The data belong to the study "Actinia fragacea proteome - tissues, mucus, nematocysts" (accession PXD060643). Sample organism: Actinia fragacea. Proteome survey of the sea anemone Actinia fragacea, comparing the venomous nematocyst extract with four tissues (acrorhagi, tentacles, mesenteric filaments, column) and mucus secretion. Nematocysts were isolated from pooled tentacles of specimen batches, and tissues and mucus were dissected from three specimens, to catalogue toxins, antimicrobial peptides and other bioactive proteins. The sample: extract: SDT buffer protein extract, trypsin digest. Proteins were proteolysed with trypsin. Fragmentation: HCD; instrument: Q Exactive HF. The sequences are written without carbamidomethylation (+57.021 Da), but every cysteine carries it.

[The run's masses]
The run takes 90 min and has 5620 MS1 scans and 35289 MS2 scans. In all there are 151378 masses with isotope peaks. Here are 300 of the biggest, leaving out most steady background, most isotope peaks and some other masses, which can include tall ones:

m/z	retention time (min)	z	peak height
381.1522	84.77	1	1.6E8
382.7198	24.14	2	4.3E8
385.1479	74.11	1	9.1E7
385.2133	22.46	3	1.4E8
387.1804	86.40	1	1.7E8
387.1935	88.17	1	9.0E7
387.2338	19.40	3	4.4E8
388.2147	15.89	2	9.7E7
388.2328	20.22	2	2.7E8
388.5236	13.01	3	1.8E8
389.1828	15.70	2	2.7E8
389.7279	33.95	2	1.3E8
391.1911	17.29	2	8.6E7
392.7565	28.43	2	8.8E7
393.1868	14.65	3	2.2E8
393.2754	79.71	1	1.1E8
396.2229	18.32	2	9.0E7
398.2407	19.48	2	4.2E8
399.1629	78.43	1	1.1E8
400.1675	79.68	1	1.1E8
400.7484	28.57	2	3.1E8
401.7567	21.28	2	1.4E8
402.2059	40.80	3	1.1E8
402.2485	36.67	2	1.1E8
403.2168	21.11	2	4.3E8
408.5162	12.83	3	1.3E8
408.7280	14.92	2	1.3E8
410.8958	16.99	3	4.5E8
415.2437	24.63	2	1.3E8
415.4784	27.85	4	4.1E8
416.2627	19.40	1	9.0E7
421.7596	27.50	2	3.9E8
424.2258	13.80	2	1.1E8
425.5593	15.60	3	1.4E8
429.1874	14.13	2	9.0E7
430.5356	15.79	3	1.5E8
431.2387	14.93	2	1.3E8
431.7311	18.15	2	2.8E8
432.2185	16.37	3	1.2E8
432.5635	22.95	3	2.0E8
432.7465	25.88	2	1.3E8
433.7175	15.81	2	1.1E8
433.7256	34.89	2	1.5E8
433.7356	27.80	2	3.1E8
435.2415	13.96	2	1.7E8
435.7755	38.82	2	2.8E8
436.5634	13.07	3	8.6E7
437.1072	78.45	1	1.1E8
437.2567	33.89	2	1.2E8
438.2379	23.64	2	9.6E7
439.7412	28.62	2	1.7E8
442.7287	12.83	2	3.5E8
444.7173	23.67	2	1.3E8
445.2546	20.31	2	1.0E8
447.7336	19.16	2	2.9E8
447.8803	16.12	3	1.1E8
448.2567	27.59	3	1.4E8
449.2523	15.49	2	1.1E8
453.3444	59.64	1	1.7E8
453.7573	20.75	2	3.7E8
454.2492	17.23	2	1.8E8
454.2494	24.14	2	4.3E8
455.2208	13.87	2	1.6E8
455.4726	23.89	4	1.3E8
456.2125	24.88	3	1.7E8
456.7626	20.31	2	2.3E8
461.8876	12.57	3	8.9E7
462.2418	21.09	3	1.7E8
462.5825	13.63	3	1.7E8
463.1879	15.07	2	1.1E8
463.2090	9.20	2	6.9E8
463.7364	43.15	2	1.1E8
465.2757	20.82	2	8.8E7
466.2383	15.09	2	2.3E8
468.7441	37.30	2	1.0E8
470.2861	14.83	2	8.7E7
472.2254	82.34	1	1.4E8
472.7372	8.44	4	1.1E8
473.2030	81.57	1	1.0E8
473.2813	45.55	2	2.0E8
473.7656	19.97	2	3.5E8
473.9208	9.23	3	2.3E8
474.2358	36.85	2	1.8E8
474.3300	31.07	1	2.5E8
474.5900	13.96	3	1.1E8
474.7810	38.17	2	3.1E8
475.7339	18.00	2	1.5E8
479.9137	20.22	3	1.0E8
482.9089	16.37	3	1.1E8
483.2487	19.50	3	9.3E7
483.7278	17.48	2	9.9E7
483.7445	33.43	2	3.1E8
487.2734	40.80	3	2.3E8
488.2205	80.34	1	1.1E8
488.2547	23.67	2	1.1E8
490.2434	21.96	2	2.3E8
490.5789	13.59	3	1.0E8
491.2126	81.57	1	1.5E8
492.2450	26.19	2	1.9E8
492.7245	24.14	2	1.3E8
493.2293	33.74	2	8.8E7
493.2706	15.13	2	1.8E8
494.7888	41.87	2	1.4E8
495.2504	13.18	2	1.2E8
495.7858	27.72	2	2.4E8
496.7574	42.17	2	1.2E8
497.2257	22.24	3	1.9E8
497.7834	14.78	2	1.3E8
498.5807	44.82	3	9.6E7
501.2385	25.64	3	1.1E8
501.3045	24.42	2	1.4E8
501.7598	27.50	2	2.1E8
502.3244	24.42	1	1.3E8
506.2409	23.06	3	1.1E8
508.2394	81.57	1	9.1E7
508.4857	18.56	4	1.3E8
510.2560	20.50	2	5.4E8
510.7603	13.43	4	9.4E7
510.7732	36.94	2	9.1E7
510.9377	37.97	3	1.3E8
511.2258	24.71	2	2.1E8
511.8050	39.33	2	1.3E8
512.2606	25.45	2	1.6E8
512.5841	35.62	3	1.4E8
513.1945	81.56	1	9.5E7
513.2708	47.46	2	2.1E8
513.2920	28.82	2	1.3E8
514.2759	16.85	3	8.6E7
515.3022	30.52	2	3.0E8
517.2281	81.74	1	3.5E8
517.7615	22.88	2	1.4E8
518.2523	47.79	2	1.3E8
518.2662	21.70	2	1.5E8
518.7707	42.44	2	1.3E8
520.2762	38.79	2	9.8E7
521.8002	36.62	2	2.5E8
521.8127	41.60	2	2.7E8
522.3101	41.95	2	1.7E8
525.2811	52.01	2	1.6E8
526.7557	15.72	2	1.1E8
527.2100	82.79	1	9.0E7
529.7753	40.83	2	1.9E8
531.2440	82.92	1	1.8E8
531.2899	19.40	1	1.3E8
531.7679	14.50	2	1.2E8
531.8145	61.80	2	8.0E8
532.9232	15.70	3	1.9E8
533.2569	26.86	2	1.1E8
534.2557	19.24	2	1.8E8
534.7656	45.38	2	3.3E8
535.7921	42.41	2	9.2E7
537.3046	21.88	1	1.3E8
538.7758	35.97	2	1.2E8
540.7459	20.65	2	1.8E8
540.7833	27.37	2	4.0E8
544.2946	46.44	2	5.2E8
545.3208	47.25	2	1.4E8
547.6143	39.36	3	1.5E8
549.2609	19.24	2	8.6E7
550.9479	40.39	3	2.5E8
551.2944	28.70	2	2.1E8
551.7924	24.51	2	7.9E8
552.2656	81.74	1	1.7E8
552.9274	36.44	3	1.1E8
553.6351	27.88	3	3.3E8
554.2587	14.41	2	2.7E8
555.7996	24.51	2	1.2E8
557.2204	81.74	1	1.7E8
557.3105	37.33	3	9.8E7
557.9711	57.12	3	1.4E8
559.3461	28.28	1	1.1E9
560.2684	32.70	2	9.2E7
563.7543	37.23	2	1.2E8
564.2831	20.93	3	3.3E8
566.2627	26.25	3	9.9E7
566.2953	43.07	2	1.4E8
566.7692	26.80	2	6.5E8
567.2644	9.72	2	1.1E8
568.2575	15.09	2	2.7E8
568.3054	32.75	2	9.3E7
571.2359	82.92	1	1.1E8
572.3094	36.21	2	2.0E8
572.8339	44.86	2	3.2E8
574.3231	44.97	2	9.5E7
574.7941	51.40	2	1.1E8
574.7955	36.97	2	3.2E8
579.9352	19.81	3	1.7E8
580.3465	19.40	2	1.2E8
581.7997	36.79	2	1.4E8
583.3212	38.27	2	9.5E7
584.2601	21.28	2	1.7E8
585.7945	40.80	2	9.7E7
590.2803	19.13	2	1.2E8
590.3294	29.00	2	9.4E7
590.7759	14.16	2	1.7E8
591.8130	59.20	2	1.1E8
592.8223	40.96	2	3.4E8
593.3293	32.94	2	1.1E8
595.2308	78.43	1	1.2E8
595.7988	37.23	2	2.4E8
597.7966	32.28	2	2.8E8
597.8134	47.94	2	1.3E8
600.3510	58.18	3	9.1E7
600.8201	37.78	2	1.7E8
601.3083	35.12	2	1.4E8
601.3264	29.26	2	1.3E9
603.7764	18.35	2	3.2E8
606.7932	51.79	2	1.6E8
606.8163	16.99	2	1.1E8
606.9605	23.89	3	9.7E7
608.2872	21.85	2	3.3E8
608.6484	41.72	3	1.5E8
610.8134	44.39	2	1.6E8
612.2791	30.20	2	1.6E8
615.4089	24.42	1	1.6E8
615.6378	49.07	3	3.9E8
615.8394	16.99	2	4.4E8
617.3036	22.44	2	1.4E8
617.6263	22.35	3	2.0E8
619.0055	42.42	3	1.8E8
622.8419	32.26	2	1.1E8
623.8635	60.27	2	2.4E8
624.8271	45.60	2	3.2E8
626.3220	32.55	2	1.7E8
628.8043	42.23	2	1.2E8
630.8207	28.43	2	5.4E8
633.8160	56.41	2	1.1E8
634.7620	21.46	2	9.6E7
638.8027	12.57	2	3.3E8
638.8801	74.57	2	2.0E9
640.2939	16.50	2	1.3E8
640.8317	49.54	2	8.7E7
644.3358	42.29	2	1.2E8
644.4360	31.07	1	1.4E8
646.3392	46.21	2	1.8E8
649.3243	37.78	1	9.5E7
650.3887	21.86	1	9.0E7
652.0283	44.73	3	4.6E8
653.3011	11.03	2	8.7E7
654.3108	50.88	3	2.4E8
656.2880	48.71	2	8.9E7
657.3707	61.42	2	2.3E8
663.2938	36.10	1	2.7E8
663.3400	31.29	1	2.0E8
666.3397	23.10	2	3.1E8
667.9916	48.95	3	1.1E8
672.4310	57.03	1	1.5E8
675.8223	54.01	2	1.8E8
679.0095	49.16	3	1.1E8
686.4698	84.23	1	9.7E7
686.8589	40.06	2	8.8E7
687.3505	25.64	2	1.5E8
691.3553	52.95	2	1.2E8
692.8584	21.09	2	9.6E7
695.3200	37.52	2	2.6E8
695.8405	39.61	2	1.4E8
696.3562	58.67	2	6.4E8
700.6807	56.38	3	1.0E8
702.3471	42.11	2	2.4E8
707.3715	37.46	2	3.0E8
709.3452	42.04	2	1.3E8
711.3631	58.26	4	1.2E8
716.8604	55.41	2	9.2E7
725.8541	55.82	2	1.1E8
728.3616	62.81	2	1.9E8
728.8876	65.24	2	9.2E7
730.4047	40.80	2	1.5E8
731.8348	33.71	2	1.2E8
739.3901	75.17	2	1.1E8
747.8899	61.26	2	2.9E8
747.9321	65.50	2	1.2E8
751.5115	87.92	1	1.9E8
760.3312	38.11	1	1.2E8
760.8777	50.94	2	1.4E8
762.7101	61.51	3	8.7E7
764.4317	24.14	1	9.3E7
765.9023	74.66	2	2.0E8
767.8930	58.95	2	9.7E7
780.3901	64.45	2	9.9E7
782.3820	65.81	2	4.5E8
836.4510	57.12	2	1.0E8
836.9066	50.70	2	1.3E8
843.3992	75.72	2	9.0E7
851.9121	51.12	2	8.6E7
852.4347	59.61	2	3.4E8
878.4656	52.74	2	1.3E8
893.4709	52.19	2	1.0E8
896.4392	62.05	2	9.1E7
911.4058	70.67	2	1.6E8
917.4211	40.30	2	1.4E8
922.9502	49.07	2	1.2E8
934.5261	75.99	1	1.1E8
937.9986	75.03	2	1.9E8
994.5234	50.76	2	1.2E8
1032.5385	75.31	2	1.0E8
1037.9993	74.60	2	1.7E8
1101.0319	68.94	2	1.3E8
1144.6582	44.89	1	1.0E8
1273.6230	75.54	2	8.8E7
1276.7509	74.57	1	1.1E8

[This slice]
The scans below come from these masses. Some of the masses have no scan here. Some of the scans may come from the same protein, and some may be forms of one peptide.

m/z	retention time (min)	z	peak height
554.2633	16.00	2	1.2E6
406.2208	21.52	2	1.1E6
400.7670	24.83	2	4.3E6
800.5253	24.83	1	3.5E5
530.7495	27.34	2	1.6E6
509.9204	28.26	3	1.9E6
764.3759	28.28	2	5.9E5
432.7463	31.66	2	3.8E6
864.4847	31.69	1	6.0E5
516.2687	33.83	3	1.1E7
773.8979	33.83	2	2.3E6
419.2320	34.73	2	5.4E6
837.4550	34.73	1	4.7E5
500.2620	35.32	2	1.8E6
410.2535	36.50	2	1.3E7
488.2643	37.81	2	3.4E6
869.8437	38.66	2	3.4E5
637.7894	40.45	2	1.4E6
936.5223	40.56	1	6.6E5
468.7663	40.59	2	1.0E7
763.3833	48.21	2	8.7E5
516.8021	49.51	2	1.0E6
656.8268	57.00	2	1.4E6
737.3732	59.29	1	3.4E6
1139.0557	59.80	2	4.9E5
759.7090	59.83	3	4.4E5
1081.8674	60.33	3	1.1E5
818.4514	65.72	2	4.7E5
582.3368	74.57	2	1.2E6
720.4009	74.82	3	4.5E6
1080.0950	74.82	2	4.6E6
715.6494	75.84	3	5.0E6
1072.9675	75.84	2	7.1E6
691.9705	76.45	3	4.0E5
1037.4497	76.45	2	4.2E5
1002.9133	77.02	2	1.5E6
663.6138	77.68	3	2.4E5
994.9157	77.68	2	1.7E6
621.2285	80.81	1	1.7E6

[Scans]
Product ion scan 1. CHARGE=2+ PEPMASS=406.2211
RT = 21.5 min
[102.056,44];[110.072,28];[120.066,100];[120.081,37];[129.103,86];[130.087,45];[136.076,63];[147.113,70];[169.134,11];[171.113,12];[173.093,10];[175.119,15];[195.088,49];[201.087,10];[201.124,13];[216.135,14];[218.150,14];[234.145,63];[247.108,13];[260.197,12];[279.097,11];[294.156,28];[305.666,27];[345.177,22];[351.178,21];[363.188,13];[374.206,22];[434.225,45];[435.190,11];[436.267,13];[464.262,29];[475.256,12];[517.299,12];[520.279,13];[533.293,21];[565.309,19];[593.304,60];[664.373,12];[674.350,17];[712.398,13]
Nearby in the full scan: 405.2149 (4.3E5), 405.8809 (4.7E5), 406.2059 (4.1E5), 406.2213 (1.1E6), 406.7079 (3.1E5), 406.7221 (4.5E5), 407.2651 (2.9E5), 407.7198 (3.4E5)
Identified fragments: 120.066: y_1 +T; 195.088: b_2 +GH; 294.156: b_3 +V; 351.178: b_4 +G; 464.262: b_5 +I; 593.304: b_6 +E; 102.056: y_1-H2O; 201.124: y_2-H2O; 436.267: a_5; 565.309: a_6; 110.072: immonium H
Matches: {"GHVGIEVT": "99%"}

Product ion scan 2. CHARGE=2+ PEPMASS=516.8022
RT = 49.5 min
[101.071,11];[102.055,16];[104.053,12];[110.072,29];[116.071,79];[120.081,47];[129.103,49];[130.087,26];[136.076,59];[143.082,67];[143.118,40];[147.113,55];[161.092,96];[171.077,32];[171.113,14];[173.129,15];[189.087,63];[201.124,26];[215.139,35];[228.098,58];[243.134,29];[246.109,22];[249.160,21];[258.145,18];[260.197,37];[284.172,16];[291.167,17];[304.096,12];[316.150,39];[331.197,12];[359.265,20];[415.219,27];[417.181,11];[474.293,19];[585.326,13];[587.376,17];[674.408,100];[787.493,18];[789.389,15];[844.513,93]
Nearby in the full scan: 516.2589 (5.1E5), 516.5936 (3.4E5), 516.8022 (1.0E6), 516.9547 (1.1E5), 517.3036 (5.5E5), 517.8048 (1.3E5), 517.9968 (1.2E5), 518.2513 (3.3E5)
Identified fragments: 147.113: y_1 +K; 260.197: y_2 +L; 359.265: y_3 +V; 474.293: y_4 +D; 587.376: y_5 +L; 674.408: y_6 +S; 787.493: y_7 +I; 844.513: y_8 +G; 189.087: b_2 +ST; 246.109: b_3 +G; 129.103: y_1-H2O; 130.087: y_1-NH3; 171.077: b_2-H2O; 228.098: b_3-H2O; 161.092: a_2; 143.118: GI-CO internal; 171.113: GI internal; 173.129: IS-CO internal; 201.124: IS internal; 258.145: GIS internal; 316.150: SLD internal; 415.219: SLDV internal
Matches: {"STGISLDVLK": "99%"}

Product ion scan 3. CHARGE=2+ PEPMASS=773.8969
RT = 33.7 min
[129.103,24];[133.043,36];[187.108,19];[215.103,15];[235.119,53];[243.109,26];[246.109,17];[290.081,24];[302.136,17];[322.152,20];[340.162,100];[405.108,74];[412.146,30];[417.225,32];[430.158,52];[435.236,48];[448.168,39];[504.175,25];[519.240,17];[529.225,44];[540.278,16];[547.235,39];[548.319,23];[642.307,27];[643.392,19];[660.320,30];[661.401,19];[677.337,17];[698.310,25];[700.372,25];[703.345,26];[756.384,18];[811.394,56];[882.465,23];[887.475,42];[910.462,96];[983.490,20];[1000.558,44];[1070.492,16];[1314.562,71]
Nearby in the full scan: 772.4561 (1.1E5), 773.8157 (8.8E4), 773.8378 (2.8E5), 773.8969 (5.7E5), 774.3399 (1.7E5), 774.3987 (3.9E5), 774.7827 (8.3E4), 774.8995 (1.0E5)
Identified fragments: 243.109: y_2 +HS; 340.162: y_3 +P; 540.278: y_5 +TV; 677.337: y_6 +H; 887.475: y_8 +LP; 1000.558: y_9 +I; 246.109: b_3 +SGT; 448.168: b_5 +SD; 547.235: b_6 +V; 660.320: b_7 +I; 322.152: y_3-H2O; 756.384: y_7-H2O; 435.236: y_8-H2O++; 430.158: b_5-H2O; 529.225: b_6-H2O; 642.307: b_7-H2O; 519.240: a_6; 187.108: DV-CO internal; 215.103: DV internal; 235.119: PH internal; 302.136: SDV internal
Matches: {"SGTSDVILPHTVPHS": "99%"}

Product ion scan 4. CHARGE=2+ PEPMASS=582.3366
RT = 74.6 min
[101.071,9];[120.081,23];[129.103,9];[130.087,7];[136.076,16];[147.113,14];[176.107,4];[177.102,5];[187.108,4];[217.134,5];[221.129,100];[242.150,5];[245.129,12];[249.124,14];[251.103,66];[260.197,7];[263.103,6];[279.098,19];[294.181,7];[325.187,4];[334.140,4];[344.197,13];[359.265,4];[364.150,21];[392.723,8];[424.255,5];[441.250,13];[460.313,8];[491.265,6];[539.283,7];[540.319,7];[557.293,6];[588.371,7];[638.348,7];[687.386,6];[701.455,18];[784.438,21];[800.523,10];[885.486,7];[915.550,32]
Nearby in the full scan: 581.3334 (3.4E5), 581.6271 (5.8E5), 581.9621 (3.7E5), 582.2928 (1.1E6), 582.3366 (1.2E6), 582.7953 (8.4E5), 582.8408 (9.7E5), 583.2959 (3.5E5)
Identified fragments: 147.113: y_1 +K; 260.197: y_2 +L; 359.265: y_3 +V; 460.313: y_4 +T; 588.371: y_5 +Q; 701.455: y_6 +L; 800.523: y_7 +V; 915.550: y_8 +D; 249.124: b_2 +TF; 364.150: b_3 +D; 129.103: y_1-H2O; 130.087: y_1-NH3; 221.129: a_2; 242.150: LQ internal; 263.103: FD internal; 101.071: immonium Q; 120.081: immonium F
Matches: {"TFDVLQTVLK": "99%"}

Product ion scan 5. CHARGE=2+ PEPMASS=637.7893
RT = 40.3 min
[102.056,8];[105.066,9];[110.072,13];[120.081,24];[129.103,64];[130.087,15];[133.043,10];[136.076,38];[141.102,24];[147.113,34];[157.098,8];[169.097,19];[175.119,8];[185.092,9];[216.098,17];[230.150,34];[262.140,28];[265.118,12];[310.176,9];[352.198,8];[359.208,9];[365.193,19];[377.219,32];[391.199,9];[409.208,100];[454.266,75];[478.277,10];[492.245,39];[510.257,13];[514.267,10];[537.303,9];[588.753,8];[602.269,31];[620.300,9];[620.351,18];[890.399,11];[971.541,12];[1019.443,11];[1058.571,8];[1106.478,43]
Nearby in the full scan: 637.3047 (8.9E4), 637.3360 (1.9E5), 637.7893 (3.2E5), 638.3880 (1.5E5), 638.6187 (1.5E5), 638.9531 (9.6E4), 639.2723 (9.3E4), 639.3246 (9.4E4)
Identified fragments: 147.113: y_1 +K; 310.176: y_2 +Y; 514.267: y_4 +GF; 890.399: y_7 +DNF; 1019.443: y_8 +E; 1106.478: y_9 +S; 602.269: y_10++ +P; 169.097: b_2 +AP; 129.103: y_1-H2O; 130.087: y_1-NH3; 141.102: a_2; 102.056: immonium E; 120.081: immonium F; 136.076: immonium Y
Matches: {"APSEDNFGFYK": "99%"}

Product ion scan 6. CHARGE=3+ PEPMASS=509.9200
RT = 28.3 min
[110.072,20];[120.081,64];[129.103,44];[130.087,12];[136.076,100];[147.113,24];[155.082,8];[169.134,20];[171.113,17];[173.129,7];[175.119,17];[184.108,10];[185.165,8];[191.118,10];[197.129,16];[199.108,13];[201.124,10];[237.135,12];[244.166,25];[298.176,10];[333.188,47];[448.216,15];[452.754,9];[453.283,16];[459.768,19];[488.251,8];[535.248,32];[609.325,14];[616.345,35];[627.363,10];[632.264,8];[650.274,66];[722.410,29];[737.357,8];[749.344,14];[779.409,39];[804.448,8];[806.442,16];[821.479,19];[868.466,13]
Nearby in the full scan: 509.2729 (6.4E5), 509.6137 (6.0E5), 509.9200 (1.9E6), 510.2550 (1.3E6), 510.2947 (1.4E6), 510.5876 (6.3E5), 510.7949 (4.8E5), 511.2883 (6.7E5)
Identified fragments: 175.119: y_1 +R; 333.188: y_3 +GT; 448.216: y_4 +D; 535.248: y_5 +S; 650.274: y_6 +D; 749.344: y_7 +V; 453.283: b_5; 616.345: b_6 +Y; 779.409: b_7 +Y; 632.264: y_6-H2O; 488.251: b_9-H2O++; 155.082: GP internal; 171.113: GL internal; 136.076: immonium Y
Matches: {"KGPGLYYVDSDGTR": "99%"}

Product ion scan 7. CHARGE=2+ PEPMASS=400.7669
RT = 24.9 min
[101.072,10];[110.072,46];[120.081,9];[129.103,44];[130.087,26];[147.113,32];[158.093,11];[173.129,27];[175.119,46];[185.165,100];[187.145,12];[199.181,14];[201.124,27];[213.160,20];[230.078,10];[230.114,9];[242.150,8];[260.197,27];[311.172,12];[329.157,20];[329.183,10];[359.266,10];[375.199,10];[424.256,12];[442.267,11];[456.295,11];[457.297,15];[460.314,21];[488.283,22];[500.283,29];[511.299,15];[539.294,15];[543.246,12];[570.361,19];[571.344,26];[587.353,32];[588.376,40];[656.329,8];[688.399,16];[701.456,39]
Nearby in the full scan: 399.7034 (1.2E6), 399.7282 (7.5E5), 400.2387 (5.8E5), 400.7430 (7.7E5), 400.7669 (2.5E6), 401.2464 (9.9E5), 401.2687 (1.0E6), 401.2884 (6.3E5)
Against scan 4, the neutral mass is about 363.14 Da lighter. The peaks in common include scan 4's y_1, y_2, y_3, y_4, y_5 and y_6.
Identified fragments: 147.113: y_1 +K; 260.197: y_2 +L; 359.266: y_3 +V; 460.314: y_4 +T; 588.376: y_5 +Q; 701.456: y_6 +L; 213.160: b_2 +VL; 442.267: b_4 +QT; 129.103: y_1-H2O; 130.087: y_1-NH3; 570.361: y_5-H2O; 571.344: y_5-NH3; 424.256: b_4-H2O; 185.165: a_2; 173.129: TV-CO internal; 201.124: TV internal; 230.114: QT internal; 242.150: LQ internal; 311.172: QTV-H2O internal; 329.183: QTV internal; 101.072: immonium Q
Matches: {"VLQTVLK": "99%"}

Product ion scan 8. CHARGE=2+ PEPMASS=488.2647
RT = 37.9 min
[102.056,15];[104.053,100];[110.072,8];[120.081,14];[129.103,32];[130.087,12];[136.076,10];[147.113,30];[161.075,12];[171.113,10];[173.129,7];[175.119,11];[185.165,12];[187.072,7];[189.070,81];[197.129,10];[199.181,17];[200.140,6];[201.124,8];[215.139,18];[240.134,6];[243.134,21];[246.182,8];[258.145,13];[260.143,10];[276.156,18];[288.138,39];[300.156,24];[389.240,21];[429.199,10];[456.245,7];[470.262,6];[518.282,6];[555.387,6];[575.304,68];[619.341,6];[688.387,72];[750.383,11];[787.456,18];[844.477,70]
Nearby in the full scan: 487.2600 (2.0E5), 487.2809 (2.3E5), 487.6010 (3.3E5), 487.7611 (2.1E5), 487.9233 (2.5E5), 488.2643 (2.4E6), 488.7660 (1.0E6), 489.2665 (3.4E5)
Identified fragments: 147.113: y_1 +K; 276.156: y_2 +E; 389.240: y_3 +L; 518.282: y_4 +E; 575.304: y_5 +G; 688.387: y_6 +I; 787.456: y_7 +V; 844.477: y_8 +G; 189.070: b_2 +MG; 288.138: b_3 +V; 129.103: y_1-H2O; 130.087: y_1-NH3; 258.145: y_2-H2O; 161.075: a_2; 260.143: a_3; 171.113: IG internal; 187.072: GE internal; 215.139: EL-CO internal; 243.134: EL internal; 300.156: IGE internal; 429.199: GELE internal; 102.056: immonium E; 104.053: immonium M
Matches: {"MGVIGELEK": "99%"}

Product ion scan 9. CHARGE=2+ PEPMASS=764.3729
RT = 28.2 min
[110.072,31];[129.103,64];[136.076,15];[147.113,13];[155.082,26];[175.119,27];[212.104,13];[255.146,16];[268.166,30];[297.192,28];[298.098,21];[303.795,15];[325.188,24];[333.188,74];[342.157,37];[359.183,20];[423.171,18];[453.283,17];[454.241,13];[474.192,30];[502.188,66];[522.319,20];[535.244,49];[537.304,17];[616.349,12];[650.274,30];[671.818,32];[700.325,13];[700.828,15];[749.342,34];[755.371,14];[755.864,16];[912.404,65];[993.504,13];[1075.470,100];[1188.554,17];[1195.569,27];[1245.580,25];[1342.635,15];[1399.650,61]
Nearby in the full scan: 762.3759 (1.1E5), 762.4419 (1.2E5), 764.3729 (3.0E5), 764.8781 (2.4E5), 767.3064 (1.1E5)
Same neutral mass as scan 6, in a different charge state and at about the same time. Shared peaks include scan 6's b_5, b_6, y_1, y_3, y_5, y_6 and y_7.
Identified fragments: 175.119: y_1 +R; 333.188: y_3 +GT; 535.244: y_5 +SD; 650.274: y_6 +D; 749.342: y_7 +V; 912.404: y_8 +Y; 1075.470: y_9 +Y; 1188.554: y_10 +L; 1245.580: y_11 +G; 1342.635: y_12 +P; 671.818: y_12++; 1399.650: y_13 +G; 700.325: y_13++; 453.283: b_5; 616.349: b_6 +Y; 993.504: b_9 +YVD; 1195.569: b_11 +SD; 755.371: parent-H2O++; 755.864: parent-NH3++; 155.082: GP internal; 212.104: GPG internal; 268.166: PGL internal; 325.188: GPGL internal; 136.076: immonium Y; 700.828: y_13++ iso1
Matches: {"KGPGLYYVDSDGTR": "90%"}

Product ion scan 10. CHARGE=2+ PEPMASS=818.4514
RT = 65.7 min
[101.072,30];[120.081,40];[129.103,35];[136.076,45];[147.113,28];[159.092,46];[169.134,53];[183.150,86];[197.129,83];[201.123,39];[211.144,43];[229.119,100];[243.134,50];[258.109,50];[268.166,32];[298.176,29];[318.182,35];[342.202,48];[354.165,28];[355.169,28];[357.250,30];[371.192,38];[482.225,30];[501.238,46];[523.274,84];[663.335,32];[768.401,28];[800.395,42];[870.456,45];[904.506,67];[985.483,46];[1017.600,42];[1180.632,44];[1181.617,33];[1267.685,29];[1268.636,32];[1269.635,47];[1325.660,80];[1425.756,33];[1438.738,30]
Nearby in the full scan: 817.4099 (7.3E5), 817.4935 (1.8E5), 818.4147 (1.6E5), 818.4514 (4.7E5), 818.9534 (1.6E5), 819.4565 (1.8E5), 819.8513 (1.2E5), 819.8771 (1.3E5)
Identified fragments: 147.113: y_1 +K; 904.506: y_9; 1017.600: y_10 +L; 1267.685: y_12 +SY; 1425.756: y_14 +SA; 211.144: b_2 +LP; 298.176: b_3 +S; 129.103: y_1-H2O; 183.150: a_2; 101.072: immonium Q; 136.076: immonium Y
Matches: {"LPSASYLSSLTGLAQK": "90%"}

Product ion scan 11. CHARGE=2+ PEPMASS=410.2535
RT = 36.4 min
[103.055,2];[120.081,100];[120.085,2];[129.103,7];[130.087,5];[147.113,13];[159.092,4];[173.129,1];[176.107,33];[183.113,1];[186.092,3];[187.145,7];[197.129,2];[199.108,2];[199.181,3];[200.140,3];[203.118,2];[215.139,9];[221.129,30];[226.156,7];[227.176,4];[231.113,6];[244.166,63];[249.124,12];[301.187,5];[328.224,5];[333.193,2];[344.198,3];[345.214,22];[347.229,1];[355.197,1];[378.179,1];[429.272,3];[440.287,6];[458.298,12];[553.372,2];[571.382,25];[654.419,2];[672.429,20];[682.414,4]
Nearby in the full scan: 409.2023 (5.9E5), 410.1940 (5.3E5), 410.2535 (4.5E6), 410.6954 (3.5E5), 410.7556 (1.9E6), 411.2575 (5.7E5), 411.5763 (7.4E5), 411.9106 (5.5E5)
Identified fragments: 147.113: y_1 +K; 244.166: y_2 +P; 345.214: y_3 +T; 458.298: y_4 +I; 571.382: y_5 +I; 672.429: y_6 +T; 249.124: b_2 +FT; 129.103: y_1-H2O; 130.087: y_1-NH3; 226.156: y_2-H2O; 440.287: y_4-H2O; 553.372: y_5-H2O; 654.419: y_6-H2O; 231.113: b_2-H2O; 344.198: b_3-H2O; 221.129: a_2; 187.145: TI-CO internal; 197.129: TI-H2O internal; 199.108: TP internal; 199.181: II-CO internal; 215.139: TI internal; 227.176: II internal; 328.224: TII internal; 429.272: TIIT internal; 120.081: immonium F
Matches: {"FTIITPK": "99%"}

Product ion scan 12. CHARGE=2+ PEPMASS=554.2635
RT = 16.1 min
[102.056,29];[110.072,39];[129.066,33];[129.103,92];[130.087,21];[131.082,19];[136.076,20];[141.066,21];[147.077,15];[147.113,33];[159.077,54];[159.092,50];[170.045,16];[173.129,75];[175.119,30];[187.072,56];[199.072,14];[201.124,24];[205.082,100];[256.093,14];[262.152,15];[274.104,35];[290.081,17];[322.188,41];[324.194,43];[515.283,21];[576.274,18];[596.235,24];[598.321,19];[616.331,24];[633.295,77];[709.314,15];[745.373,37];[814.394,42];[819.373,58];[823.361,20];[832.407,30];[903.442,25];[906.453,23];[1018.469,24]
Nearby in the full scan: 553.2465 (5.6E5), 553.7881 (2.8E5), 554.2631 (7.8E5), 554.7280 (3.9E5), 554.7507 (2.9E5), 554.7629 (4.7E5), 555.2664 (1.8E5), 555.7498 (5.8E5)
Identified fragments: 205.082: y_2 +DA; 515.283: b_5; 616.331: b_6 +T; 745.373: b_7 +E; 832.407: b_8 +S; 903.442: b_9 +A; 1018.469: b_10 +D; 187.072: y_2-H2O; 598.321: b_6-H2O; 814.394: b_8-H2O; 256.093: GTD-H2O internal; 274.104: GTD internal; 102.056: immonium E
Matches: {"KGTDLTESADA": "99%"}

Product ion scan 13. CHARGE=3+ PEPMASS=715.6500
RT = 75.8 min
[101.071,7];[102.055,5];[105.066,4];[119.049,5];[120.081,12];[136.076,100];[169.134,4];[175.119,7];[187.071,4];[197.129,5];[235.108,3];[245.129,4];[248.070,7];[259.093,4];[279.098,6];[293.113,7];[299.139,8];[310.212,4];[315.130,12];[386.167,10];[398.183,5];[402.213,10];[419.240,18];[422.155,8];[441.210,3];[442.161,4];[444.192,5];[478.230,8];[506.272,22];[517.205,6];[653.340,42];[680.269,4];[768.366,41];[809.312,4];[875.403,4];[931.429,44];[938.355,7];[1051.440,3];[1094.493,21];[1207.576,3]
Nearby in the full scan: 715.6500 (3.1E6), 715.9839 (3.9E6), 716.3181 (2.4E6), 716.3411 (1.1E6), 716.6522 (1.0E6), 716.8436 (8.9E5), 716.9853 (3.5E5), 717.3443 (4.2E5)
Identified fragments: 175.119: y_1 +R; 419.240: y_3 +PF; 506.272: y_4 +S; 653.340: y_5 +F; 768.366: y_6 +D; 931.429: y_7 +Y; 1094.493: y_8 +Y; 1207.576: y_9 +L; 187.071: b_2 +AD; 315.130: b_3 +Q; 386.167: b_4 +A; 517.205: b_5 +M; 680.269: b_6 +Y; 809.312: b_7 +E; 938.355: b_8 +E; 1051.440: b_9 +L; 402.213: y_3-NH3; 245.129: y_4-NH3++; 235.108: FS internal; 259.093: EE internal; 279.098: YD internal; 293.113: YE internal; 422.155: YEE internal; 442.161: YYD internal; 101.071: immonium Q; 102.055: immonium E; 120.081: immonium F; 136.076: immonium Y
Matches: {"ADQAMYEELYYDFSPFR": "99%"}

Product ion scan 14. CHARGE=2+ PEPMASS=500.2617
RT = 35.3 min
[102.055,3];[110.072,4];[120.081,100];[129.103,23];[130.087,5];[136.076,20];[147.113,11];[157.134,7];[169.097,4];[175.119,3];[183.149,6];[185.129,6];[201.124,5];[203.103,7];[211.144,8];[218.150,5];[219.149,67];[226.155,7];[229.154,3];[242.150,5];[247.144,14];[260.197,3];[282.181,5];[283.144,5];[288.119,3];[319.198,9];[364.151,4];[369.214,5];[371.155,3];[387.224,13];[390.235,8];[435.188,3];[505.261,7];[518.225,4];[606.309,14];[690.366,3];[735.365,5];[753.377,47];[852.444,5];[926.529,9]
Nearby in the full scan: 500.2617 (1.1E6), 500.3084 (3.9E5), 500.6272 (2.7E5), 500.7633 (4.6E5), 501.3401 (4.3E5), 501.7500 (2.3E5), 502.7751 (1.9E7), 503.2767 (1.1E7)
Identified fragments: 147.113: y_1 +K; 218.150: y_2 +A; 319.198: y_3 +T; 390.235: y_4 +A; 505.261: y_5 +D; 606.309: y_6 +T; 753.377: y_7 +F; 852.444: y_8 +V; 247.144: b_2 +FV; 129.103: y_1-H2O; 130.087: y_1-NH3; 201.124: y_2-NH3; 735.365: y_7-H2O; 219.149: a_2; 288.119: TDA internal; 364.151: FTD internal; 435.188: FTDA internal; 120.081: immonium F
Matches: {"FVFTDATAK": "99%"}

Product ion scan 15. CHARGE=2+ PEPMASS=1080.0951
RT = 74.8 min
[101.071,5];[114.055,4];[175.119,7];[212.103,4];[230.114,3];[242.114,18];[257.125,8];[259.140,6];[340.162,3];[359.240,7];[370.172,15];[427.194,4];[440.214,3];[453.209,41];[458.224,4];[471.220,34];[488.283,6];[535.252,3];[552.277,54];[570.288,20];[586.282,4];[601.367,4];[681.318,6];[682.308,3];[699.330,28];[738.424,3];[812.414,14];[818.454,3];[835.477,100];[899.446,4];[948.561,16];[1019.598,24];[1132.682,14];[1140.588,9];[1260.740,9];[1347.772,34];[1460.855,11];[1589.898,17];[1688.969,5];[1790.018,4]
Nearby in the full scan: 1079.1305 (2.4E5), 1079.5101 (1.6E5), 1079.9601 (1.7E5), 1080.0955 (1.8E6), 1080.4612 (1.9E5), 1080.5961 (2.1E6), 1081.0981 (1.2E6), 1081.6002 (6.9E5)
Identified fragments: 175.119: y_1 +R; 359.240: y_3 +AL; 488.283: y_4 +E; 601.367: y_5 +L; 738.424: y_6 +H; 835.477: y_7 +P; 948.561: y_8 +I; 1019.598: y_9 +A; 1132.682: y_10 +L; 1260.740: y_11 +Q; 1347.772: y_12 +S; 1460.855: y_13 +I; 1589.898: y_14 +E; 1688.969: y_15 +V; 1790.018: y_16 +T; 114.055: b_1 +(ac)-A; 242.114: b_2 +Q; 370.172: b_3 +Q; 471.220: b_4 +T; 570.288: b_5 +V; 699.330: b_6 +E; 812.414: b_7 +I; 899.446: b_8 +S; 1140.588: b_10 +QL; 818.454: y_7-NH3; 453.209: b_4-H2O; 552.277: b_5-H2O; 681.318: b_6-H2O; 682.308: b_6-NH3; 212.103: QT-H2O internal; 230.114: QT internal; 257.125: QQ internal; 458.224: QTVE internal; 101.071: immonium Q
Matches: {"(ac)-AQQTVEISQLAIPHLEALR": "99%"}

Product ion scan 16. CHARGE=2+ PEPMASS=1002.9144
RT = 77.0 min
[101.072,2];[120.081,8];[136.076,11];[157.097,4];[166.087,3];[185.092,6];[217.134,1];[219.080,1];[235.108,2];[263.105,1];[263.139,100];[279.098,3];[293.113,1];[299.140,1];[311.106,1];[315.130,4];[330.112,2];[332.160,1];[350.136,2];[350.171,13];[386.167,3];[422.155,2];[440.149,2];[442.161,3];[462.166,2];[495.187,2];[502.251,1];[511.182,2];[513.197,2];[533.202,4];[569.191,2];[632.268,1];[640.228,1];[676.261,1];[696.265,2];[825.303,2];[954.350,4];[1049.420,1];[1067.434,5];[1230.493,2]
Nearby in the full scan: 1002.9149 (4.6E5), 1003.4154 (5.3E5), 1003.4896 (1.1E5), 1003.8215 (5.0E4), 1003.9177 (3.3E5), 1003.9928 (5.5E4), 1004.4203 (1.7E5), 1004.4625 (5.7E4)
Identified fragments: 166.087: y_1 +F; 263.139: y_2 +P; 350.171: y_3 +S; 315.130: b_3 +ADQ; 386.167: b_4 +A; 533.202: b_5 +M(ox); 696.265: b_6 +Y; 825.303: b_7 +E; 954.350: b_8 +E; 1067.434: b_9 +L; 1230.493: b_10 +Y; 332.160: y_3-H2O; 632.268: b_6-CH4SO; 1049.420: b_9-H2O; 157.097: SP-CO internal; 185.092: SP internal; 219.080: AM(ox) internal; 235.108: FS internal; 263.105: DF internal; 279.098: YD internal; 293.113: YE internal; 311.106: M(ox)Y internal; 350.136: DFS internal; 422.155: YEE internal; 440.149: M(ox)YE internal; 442.161: YYD internal; 462.166: DQAM(ox) internal; 511.182: AM(ox)YE internal; 513.197: YDFS internal; 569.191: M(ox)YEE internal; 101.072: immonium Q; 120.081: immonium F; 136.076: immonium Y
Matches: {"ADQAM(ox)YEELYYDFSPF": "99%"}

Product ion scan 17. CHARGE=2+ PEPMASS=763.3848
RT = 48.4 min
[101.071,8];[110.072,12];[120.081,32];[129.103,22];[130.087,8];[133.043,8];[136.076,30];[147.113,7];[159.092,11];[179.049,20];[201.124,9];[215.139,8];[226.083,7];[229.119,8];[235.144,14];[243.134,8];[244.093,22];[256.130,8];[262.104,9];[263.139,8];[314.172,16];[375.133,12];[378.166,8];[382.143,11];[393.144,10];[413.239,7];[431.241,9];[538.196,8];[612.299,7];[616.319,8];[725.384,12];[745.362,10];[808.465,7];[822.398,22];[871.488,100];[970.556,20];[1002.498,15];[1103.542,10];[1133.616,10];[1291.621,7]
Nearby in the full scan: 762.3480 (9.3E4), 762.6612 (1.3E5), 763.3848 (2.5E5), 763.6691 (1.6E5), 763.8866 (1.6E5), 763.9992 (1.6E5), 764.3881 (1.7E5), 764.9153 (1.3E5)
Identified fragments: 147.113: y_1 +K; 871.488: y_8; 970.556: y_9 +V; 1133.616: y_10 +Y; 262.104: b_3 +SSS; 393.144: b_4 +M; 129.103: y_1-H2O; 130.087: y_1-NH3; 244.093: b_3-H2O; 375.133: b_4-H2O; 538.196: b_5-H2O; 215.139: TL internal; 235.144: YV-CO internal; 243.134: LE internal; 256.130: PGT internal; 263.139: YV internal; 382.143: SMY internal; 612.299: PGTLEN internal; 136.076: immonium Y
Matches: {"SSSMYVPGTLENIK": "90%"}

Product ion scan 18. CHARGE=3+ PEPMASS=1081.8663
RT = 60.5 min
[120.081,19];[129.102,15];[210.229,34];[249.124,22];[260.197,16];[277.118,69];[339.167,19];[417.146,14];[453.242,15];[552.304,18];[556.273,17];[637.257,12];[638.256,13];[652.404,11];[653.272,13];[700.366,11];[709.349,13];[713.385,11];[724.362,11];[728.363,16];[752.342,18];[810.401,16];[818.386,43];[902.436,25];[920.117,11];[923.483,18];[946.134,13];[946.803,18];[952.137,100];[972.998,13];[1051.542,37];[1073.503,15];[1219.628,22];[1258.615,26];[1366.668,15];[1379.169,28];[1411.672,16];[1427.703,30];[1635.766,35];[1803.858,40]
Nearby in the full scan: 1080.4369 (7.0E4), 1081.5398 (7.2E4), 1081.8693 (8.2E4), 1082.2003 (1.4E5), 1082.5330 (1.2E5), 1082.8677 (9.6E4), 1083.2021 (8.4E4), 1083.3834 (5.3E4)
Identified fragments: no ion series assigned
Matches: not identified

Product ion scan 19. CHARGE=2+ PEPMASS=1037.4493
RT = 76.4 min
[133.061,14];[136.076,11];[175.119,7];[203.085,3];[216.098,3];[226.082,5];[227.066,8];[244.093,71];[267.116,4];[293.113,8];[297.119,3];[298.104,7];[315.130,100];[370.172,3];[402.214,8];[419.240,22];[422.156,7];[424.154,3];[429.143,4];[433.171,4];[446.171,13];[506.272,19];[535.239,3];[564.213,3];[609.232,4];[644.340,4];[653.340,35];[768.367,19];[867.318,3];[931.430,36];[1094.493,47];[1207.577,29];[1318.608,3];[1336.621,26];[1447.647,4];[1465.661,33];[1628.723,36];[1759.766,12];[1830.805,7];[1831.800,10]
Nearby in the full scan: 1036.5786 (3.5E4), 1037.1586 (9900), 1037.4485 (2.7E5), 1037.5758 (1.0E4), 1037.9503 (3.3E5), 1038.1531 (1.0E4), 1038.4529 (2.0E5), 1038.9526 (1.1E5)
Against scan 13, this peptide measures about 71.04 Da lighter. The peaks in common include scan 13's y_1, y_3, y_4, y_5, y_6, y_7, y_8 and y_9. Shifted by that mass: that scan's b_3 to 244.093 (b_2 here), b_4 to 315.130 (b_3 here), b_5 to 446.171 (b_4 here), b_6 to 609.232 (b_5 here), b_8 to 867.318 (b_7 here).
Identified fragments: 175.119: y_1 +R; 419.240: y_3 +PF; 506.272: y_4 +S; 653.340: y_5 +F; 768.367: y_6 +D; 931.430: y_7 +Y; 1094.493: y_8 +Y; 1207.577: y_9 +L; 1336.621: y_10 +E; 1465.661: y_11 +E; 1628.723: y_12 +Y; 1759.766: y_13 +M; 1830.805: y_14 +A; 244.093: b_2 +DQ; 315.130: b_3 +A; 446.171: b_4 +M; 609.232: b_5 +Y; 867.318: b_7 +EE; 402.214: y_3-NH3; 1318.608: y_10-H2O; 1447.647: y_11-H2O; 226.082: b_2-H2O; 227.066: b_2-NH3; 297.119: b_3-H2O; 298.104: b_3-NH3; 429.143: b_4-NH3; 216.098: a_2; 203.085: AM internal; 293.113: YE internal; 422.156: YEE internal; 424.154: MYE internal; 535.239: YEEL internal; 136.076: immonium Y; 1831.800: y_14 iso1
Matches: {"DQAMYEELYYDFSPFR": "99%"}

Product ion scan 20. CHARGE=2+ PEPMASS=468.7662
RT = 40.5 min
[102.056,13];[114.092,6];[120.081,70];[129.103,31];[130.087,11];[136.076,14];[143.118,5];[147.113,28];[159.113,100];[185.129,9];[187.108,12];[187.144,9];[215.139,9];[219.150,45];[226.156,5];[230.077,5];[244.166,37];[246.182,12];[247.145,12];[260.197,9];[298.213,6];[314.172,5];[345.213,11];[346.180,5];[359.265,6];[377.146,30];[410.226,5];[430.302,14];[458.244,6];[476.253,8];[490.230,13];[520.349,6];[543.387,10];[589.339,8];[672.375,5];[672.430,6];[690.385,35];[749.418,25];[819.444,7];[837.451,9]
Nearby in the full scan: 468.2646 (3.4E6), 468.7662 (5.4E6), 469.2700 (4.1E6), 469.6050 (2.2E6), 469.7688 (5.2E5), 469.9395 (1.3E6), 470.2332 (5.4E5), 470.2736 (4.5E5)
Identified fragments: 147.113: y_1 +K; 244.166: y_2 +P; 345.213: y_3 +T; 476.253: y_4 +M; 589.339: y_5 +I; 690.385: y_6 +T; 837.451: y_7 +F; 247.145: b_2 +VF; 129.103: y_1-H2O; 130.087: y_1-NH3; 226.156: y_2-H2O; 458.244: y_4-H2O; 672.375: y_6-H2O; 819.444: y_7-H2O; 410.226: y_7-H2O++; 219.150: a_2; 187.144: TI-CO internal; 215.139: TI internal; 346.180: TIM internal; 120.081: immonium F
Matches: {"VFTIMTPK": "99%"}
Likely also present: IKEYEAELALVK [z=3] - 246.182: y_2; 359.265: y_3; 430.302: y_4; 543.387: y_5; 672.430: y_6

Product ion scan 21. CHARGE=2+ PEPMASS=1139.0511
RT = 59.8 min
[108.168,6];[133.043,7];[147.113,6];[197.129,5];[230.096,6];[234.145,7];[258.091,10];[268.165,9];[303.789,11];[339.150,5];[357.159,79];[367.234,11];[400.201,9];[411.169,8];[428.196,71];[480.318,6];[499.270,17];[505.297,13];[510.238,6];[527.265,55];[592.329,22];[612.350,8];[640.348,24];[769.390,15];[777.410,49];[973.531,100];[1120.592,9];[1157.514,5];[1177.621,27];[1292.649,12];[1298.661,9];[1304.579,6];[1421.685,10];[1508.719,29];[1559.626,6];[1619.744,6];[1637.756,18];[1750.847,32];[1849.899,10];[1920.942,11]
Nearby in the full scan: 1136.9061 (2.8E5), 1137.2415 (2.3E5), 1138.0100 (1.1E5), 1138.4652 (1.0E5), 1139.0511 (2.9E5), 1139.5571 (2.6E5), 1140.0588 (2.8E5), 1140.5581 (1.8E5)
Identified fragments: 147.113: y_1 +K; 234.145: y_2 +S; 505.297: y_5 +GTL; 592.329: y_6 +S; 777.410: y_8 +GQ; 973.531: y_10 +PV; 1120.592: y_11 +F; 1177.621: y_12 +G; 1292.649: y_13 +D; 1421.685: y_14 +E; 1508.719: y_15 +S; 1637.756: y_16 +E; 1750.847: y_17 +L; 1849.899: y_18 +V; 1920.942: y_19 +A; 258.091: b_2 +CP; 357.159: b_3 +V; 428.196: b_4 +A; 527.265: b_5 +V; 640.348: b_6 +L; 769.390: b_7 +E; 1157.514: b_11; 1304.579: b_12 +F; 1619.744: y_16-H2O; 339.150: b_3-H2O; 133.043: a_1; 230.096: a_2; 400.201: a_4; 499.270: a_5; 612.350: a_6; 197.129: PV internal; 268.165: PVA internal; 367.234: PVAV internal; 480.318: PVAVL internal
Matches: {"CPVAVLESEDGFPVGQSGTLSK": "90%"}

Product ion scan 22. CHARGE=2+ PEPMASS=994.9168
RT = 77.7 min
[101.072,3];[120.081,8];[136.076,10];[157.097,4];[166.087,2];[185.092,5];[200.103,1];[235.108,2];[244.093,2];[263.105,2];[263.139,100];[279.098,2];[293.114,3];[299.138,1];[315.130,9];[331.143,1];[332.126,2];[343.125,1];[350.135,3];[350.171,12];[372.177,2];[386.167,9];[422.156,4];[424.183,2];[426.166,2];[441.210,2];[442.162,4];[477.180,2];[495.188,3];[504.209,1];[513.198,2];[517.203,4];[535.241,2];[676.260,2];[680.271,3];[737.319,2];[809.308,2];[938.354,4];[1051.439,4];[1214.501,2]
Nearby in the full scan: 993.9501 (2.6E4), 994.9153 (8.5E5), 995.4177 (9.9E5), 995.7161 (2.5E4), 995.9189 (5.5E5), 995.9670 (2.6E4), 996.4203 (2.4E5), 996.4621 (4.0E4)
Against scan 16, this peptide measures about 16.00 Da lighter. Recurring here: that scan's b_3, b_4, y_1, y_2 and y_3. Moved by the same mass: that scan's b_5 to 517.203, b_6 to 680.271, b_7 to 809.308, b_8 to 938.354, b_9 to 1051.439.
Identified fragments: 166.087: y_1 +F; 263.139: y_2 +P; 350.171: y_3 +S; 315.130: b_3 +ADQ; 386.167: b_4 +A; 517.203: b_5 +M; 680.271: b_6 +Y; 809.308: b_7 +E; 938.354: b_8 +E; 1051.439: b_9 +L; 1214.501: b_10 +Y; 157.097: SP-CO internal; 185.092: SP internal; 200.103: QA internal; 235.108: FS internal; 244.093: DQ internal; 263.105: DF internal; 279.098: YD internal; 293.114: YE internal; 331.143: QAM internal; 332.126: DFS-H2O internal; 350.135: DFS internal; 372.177: EEL internal; 422.156: YEE internal; 426.166: YDF internal; 442.162: YYD internal; 495.188: AMYE internal; 513.198: YDFS internal; 535.241: YEEL internal; 101.072: immonium Q; 120.081: immonium F; 136.076: immonium Y
Matches: {"ADQAMYEELYYDFSPF": "99%"}

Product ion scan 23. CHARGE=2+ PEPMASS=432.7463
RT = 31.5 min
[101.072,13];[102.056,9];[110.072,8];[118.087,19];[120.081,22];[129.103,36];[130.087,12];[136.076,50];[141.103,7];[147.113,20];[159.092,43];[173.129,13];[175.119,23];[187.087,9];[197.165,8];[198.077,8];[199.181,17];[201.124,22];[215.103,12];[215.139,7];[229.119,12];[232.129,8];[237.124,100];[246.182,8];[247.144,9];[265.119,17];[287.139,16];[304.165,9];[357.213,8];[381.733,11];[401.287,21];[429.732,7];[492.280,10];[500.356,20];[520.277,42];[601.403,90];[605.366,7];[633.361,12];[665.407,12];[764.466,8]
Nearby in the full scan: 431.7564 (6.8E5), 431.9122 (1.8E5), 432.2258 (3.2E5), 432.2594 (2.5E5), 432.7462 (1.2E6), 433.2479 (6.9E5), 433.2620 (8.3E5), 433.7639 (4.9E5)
Identified fragments: 118.087: y_1 +V; 232.129: y_2 +N; 357.213: b_3 +KVE; 520.277: b_4 +Y; 633.361: b_5 +I; 215.103: y_2-NH3; 492.280: a_4; 605.366: a_5; 102.056: immonium E; 136.076: immonium Y
Matches: {"KVEYINV": "95%"}

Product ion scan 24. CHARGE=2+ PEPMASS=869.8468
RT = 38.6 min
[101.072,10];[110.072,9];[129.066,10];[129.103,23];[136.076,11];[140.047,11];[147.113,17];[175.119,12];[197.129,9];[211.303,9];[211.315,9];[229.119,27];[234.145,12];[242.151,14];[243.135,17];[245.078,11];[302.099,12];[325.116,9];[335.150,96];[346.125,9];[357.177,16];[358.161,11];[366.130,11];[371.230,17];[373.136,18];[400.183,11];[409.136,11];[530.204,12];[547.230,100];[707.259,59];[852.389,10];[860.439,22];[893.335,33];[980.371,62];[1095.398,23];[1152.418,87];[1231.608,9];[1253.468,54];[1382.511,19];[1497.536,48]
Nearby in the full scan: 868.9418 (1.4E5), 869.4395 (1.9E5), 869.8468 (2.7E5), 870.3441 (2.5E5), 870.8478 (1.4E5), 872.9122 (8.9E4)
Identified fragments: 175.119: y_1 +R; 335.150: y_2 +C; 547.230: y_4 +PD; 707.259: y_5 +C; 893.335: y_6 +W; 980.371: y_7 +S; 1095.398: y_8 +D; 1152.418: y_9 +G; 1253.468: y_10 +T; 1382.511: y_11 +E; 1497.536: y_12 +D; 129.066: b_2 +GA; 242.151: b_3 +I; 357.177: b_4 +D; 530.204: y_4-NH3; 101.072: a_2; 229.119: ID internal; 245.078: DE internal; 346.125: DET internal; 358.161: IDE internal
Matches: {"GAIDETGDSWCPDCR": "99%"}

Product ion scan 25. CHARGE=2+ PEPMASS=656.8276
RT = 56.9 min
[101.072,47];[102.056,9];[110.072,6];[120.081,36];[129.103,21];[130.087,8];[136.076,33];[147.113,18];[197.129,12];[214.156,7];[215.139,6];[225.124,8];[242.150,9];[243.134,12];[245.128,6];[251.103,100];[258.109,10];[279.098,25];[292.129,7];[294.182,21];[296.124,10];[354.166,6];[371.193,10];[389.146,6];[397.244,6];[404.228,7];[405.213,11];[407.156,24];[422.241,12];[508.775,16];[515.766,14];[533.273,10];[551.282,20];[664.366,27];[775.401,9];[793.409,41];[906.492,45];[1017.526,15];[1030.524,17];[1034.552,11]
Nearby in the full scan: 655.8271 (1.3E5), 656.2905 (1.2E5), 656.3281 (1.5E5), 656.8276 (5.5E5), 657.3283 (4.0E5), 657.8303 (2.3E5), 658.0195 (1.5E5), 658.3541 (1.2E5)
Identified fragments: 147.113: y_1 +K; 294.182: y_2 +F; 422.241: y_3 +Q; 551.282: y_4 +E; 664.366: y_5 +I; 793.409: y_6 +E; 906.492: y_7 +L; 1034.552: y_8 +Q; 279.098: b_2 +DY; 407.156: b_3 +Q; 129.103: y_1-H2O; 130.087: y_1-NH3; 404.228: y_3-H2O; 405.213: y_3-NH3; 533.273: y_4-H2O; 775.401: y_6-H2O; 1017.526: y_8-NH3; 508.775: y_8-H2O++; 389.146: b_3-H2O; 251.103: a_2; 214.156: QL-CO internal; 215.139: LE-CO internal; 225.124: LE-H2O internal; 242.150: QL internal; 243.134: LE internal; 258.109: EQ internal; 292.129: YQ internal; 371.193: QLE internal; 101.072: immonium Q; 102.056: immonium E; 120.081: immonium F; 136.076: immonium Y
Matches: {"DYQLEIEQFK": "99%"}

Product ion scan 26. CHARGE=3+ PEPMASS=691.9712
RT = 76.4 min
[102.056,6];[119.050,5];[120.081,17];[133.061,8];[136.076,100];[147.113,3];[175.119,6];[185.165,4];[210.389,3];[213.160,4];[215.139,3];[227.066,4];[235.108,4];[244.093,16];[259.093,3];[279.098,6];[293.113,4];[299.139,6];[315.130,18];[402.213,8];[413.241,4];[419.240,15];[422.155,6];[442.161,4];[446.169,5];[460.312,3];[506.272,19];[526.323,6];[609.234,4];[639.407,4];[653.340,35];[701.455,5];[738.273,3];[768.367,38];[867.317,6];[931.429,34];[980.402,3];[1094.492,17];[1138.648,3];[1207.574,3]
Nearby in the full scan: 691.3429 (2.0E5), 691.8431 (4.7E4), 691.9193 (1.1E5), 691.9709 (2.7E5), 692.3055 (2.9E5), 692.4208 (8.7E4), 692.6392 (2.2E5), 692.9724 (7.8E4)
The same neutral mass as scan 19, in a different charge state and at about the same time. Shared peaks include that scan's y_1, y_3, y_4, y_5, y_6, y_7, y_8 and y_9.
Identified fragments: 175.119: y_1 +R; 419.240: y_3 +PF; 506.272: y_4 +S; 653.340: y_5 +F; 768.367: y_6 +D; 931.429: y_7 +Y; 1094.492: y_8 +Y; 1207.574: y_9 +L; 244.093: b_2 +DQ; 315.130: b_3 +A; 446.169: b_4 +M; 609.234: b_5 +Y; 738.273: b_6 +E; 867.317: b_7 +E; 980.402: b_8 +L; 402.213: y_3-NH3; 227.066: b_2-NH3; 235.108: FS internal; 259.093: EE internal; 279.098: YD internal; 293.113: YE internal; 422.155: YEE internal; 442.161: YYD internal; 102.056: immonium E; 120.081: immonium F; 136.076: immonium Y
Matches: {"DQAMYEELYYDFSPFR": "99%"}

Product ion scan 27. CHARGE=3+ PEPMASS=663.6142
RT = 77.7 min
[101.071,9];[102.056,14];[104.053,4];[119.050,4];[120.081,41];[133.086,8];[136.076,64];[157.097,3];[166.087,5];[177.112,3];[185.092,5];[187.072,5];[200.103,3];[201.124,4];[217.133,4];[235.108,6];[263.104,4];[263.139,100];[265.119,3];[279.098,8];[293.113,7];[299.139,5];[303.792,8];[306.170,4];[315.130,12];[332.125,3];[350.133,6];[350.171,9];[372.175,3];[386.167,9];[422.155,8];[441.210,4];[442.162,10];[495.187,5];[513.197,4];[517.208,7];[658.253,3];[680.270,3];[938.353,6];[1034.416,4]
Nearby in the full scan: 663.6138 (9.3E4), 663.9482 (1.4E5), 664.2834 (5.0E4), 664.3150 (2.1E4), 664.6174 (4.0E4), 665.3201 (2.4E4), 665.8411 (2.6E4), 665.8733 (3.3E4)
The same neutral mass as scan 22, in a different charge state and at about the same time. Recurring here: scan 22's b_3, b_4, b_5, b_6, b_8, y_1, y_2 and y_3.
Identified fragments: 166.087: y_1 +F; 263.139: y_2 +P; 350.171: y_3 +S; 187.072: b_2 +AD; 315.130: b_3 +Q; 386.167: b_4 +A; 517.208: b_5 +M; 680.270: b_6 +Y; 938.353: b_8 +EE; 1034.416: b_9-NH3; 157.097: SP-CO internal; 185.092: SP internal; 200.103: QA internal; 235.108: FS internal; 263.104: DF internal; 265.119: YE-CO internal; 279.098: YD internal; 293.113: YE internal; 332.125: DFS-H2O internal; 350.133: DFS internal; 372.175: EEL internal; 422.155: YEE internal; 442.162: YYD internal; 495.187: AMYE internal; 513.197: YDFS internal; 101.071: immonium Q; 102.056: immonium E; 104.053: immonium M; 120.081: immonium F; 136.076: immonium Y
Matches: {"ADQAMYEELYYDFSPF": "99%"}

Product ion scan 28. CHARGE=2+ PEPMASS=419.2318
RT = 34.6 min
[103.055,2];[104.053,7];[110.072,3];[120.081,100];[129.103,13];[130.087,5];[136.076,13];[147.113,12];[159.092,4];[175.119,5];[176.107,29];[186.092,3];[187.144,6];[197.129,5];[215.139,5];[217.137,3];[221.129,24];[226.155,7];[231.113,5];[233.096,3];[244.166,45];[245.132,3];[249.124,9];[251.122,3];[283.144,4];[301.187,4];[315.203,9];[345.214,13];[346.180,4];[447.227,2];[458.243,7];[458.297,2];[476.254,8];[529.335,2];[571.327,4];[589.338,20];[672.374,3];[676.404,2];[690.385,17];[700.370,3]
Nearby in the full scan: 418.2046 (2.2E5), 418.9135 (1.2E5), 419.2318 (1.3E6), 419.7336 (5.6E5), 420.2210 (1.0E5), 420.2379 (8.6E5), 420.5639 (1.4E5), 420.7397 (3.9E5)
Relative to scan 20, this peptide measures about 99.07 Da lighter. The peaks in common include scan 20's y_1, y_2, y_3, y_4, y_5 and y_6.
Identified fragments: 147.113: y_1 +K; 244.166: y_2 +P; 345.214: y_3 +T; 476.254: y_4 +M; 589.338: y_5 +I; 690.385: y_6 +T; 249.124: b_2 +FT; 129.103: y_1-H2O; 130.087: y_1-NH3; 226.155: y_2-H2O; 458.243: y_4-H2O; 571.327: y_5-H2O; 672.374: y_6-H2O; 231.113: b_2-H2O; 221.129: a_2; 187.144: TI-CO internal; 197.129: TI-H2O internal; 215.139: TI internal; 217.137: IM-CO internal; 233.096: MT internal; 245.132: IM internal; 346.180: TIM internal; 447.227: TIMT internal; 104.053: immonium M; 120.081: immonium F
Matches: {"FTIMTPK": "99%"}

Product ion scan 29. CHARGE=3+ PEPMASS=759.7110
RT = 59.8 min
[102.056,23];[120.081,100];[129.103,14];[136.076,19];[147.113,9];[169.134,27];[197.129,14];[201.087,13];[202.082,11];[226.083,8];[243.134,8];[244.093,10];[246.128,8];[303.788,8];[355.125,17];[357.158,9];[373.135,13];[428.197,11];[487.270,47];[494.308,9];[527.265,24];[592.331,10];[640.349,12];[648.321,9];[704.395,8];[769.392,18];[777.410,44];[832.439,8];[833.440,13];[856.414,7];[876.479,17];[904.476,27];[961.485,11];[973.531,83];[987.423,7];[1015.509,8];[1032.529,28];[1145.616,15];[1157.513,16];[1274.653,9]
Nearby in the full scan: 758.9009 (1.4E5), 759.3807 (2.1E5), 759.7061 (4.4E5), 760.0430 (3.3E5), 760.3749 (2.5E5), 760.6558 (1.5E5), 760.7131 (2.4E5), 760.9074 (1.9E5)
Same neutral mass as scan 21, at another charge and at about the same time. The peaks in common include scan 21's b_5, b_6, b_7, b_11, y_1, y_6, y_8 and y_10.
Identified fragments: 147.113: y_1 +K; 592.331: y_6; 777.410: y_8 +GQ; 876.479: y_9 +V; 973.531: y_10 +P; 487.270: y_10++; 357.158: b_3 +CPV; 428.197: b_4 +A; 527.265: b_5 +V; 640.349: b_6 +L; 769.392: b_7 +E; 1157.513: b_11; 129.103: y_1-H2O; 169.134: PV-CO internal; 197.129: PV internal; 243.134: LE internal; 102.056: immonium E; 120.081: immonium F
Matches: {"CPVAVLESEDGFPVGQSGTLSK": "99%"}

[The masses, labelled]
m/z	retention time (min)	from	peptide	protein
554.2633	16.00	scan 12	KGTDLTESADA	Beta-arrestin-1-like isoform X1 (A0A6P8IEZ3)
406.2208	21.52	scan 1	GHVGIEVT	Uncharacterized protein LOC116295620 isoform X1 (A0A6P8I381)
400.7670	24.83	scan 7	VLQTVLK	DELTA-actitoxin-Afr1c (A0A515MEN7)
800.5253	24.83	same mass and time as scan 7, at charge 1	VLQTVLK	DELTA-actitoxin-Afr1c (A0A515MEN7)
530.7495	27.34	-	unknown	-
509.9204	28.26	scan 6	KGPGLYYVDSDGTR	Proteasome subunit beta (A0A6P8HV76)
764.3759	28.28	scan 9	KGPGLYYVDSDGTR	Proteasome subunit beta (A0A6P8HV76)
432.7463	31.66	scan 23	KVEYINV	a variant or close relative of Uncharacterized protein LOC116295620 isoform X1 (A0A6P8I381)
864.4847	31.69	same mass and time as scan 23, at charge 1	KVEYINV	a variant or close relative of Uncharacterized protein LOC116295620 isoform X1 (A0A6P8I381)
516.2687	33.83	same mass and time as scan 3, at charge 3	SGTSDVILPHTVPHS	DELTA-actitoxin-Afr1c (A0A515MEN7)
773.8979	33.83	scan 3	SGTSDVILPHTVPHS	DELTA-actitoxin-Afr1c (A0A515MEN7)
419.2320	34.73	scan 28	FTIMTPK	Uncharacterized protein LOC116295620 isoform X1 (A0A6P8I381)
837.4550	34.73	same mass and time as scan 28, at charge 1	FTIMTPK	Uncharacterized protein LOC116295620 isoform X1 (A0A6P8I381)
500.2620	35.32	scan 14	FVFTDATAK	Hemicentin-2-like (A0A6P8HTE5)
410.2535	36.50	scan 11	FTIITPK	a variant or close relative of Uncharacterized protein LOC116295620 isoform X1 (A0A6P8I381)
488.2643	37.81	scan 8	MGVIGELEK	Hemicentin-2-like (A0A6P8HTE5)
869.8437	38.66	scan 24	GAIDETGDSWCPDCR	Thioredoxin domain-containing protein 17 (A0A6P8H8U9)
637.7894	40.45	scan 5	APSEDNFGFYK	Uncharacterized protein LOC116295620 isoform X1 (A0A6P8I381)
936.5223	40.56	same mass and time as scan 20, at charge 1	VFTIMTPK	Uncharacterized protein LOC116295620 isoform X1 (A0A6P8I381)
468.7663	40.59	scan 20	VFTIMTPK	Uncharacterized protein LOC116295620 isoform X1 (A0A6P8I381)
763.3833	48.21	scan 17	SSSMYVPGTLENIK	Prefoldin subunit 5-like isoform X1 (A0A6P8HGW3)
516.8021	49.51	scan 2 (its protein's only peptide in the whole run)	STGISLDVLK	Uncharacterized protein LOC116286862 (A0A6P8H973) (rests on one peptide)
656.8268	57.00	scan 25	DYQLEIEQFK	ATP synthase subunit b (A0A6P8HAR8)
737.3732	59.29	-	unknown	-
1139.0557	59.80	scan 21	CPVAVLESEDGFPVGQSGTLSK	Beta-arrestin-1-like isoform X1 (A0A6P8IEZ3)
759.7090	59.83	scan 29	CPVAVLESEDGFPVGQSGTLSK	Beta-arrestin-1-like isoform X1 (A0A6P8IEZ3)
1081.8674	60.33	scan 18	unknown	-
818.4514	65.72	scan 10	LPSASYLSSLTGLAQK	Hemicentin-2-like (A0A6P8HTE5)
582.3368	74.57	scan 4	TFDVLQTVLK	DELTA-actitoxin-Afr1c (A0A515MEN7)
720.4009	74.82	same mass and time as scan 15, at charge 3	(ac)-AQQTVEISQLAIPHLEALR	Prefoldin subunit 5-like isoform X1 (A0A6P8HGW3)
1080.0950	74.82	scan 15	(ac)-AQQTVEISQLAIPHLEALR	Prefoldin subunit 5-like isoform X1 (A0A6P8HGW3)
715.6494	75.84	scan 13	ADQAMYEELYYDFSPFR	DELTA-actitoxin-Afr1c (A0A515MEN7)
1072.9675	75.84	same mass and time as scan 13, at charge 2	ADQAMYEELYYDFSPFR	DELTA-actitoxin-Afr1c (A0A515MEN7)
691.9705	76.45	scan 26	DQAMYEELYYDFSPFR	DELTA-actitoxin-Afr1c (A0A515MEN7)
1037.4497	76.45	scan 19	DQAMYEELYYDFSPFR	DELTA-actitoxin-Afr1c (A0A515MEN7)
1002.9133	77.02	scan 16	ADQAM(ox)YEELYYDFSPF	DELTA-actitoxin-Afr1c (A0A515MEN7)
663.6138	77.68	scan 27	ADQAMYEELYYDFSPF	DELTA-actitoxin-Afr1c (A0A515MEN7)
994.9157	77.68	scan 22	ADQAMYEELYYDFSPF	DELTA-actitoxin-Afr1c (A0A515MEN7)
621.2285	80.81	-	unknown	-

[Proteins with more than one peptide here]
- Scans 1, 5, 11, 20, 23 and 28: 6 peptides of Uncharacterized protein LOC116295620 isoform X1 (LOC116295620, A0A6P8I381, Actinia tenebrosa) or of its close relatives.
- Scans 3, 4, 7, 13, 16, 19, 22, 26 and 27: 6 peptides of DELTA-actitoxin-Afr1c (A0A515MEN7, Actinia fragacea). These scans cover residues 15-24, 54-68 and 128-144 of its 179 residues.
- Scans 8, 10 and 14: 3 peptides of Hemicentin-2-like (LOC116292694, A0A6P8HTE5, Actinia tenebrosa). These scans cover residues 59-67, 257-265 and 317-332 of its 659 residues.
- Scans 12, 21 and 29: 2 peptides of Beta-arrestin-1-like isoform X1 (LOC116300307, A0A6P8IEZ3, Actinia tenebrosa). These scans cover residues 265-286 and 426-436 of its 436 residues.
- Scans 15 and 17: 2 peptides of Prefoldin subunit 5-like isoform X1 (LOC116289090, A0A6P8HGW3, Actinia tenebrosa). These scans cover residues 2-20 and 68-81 of its 154 residues.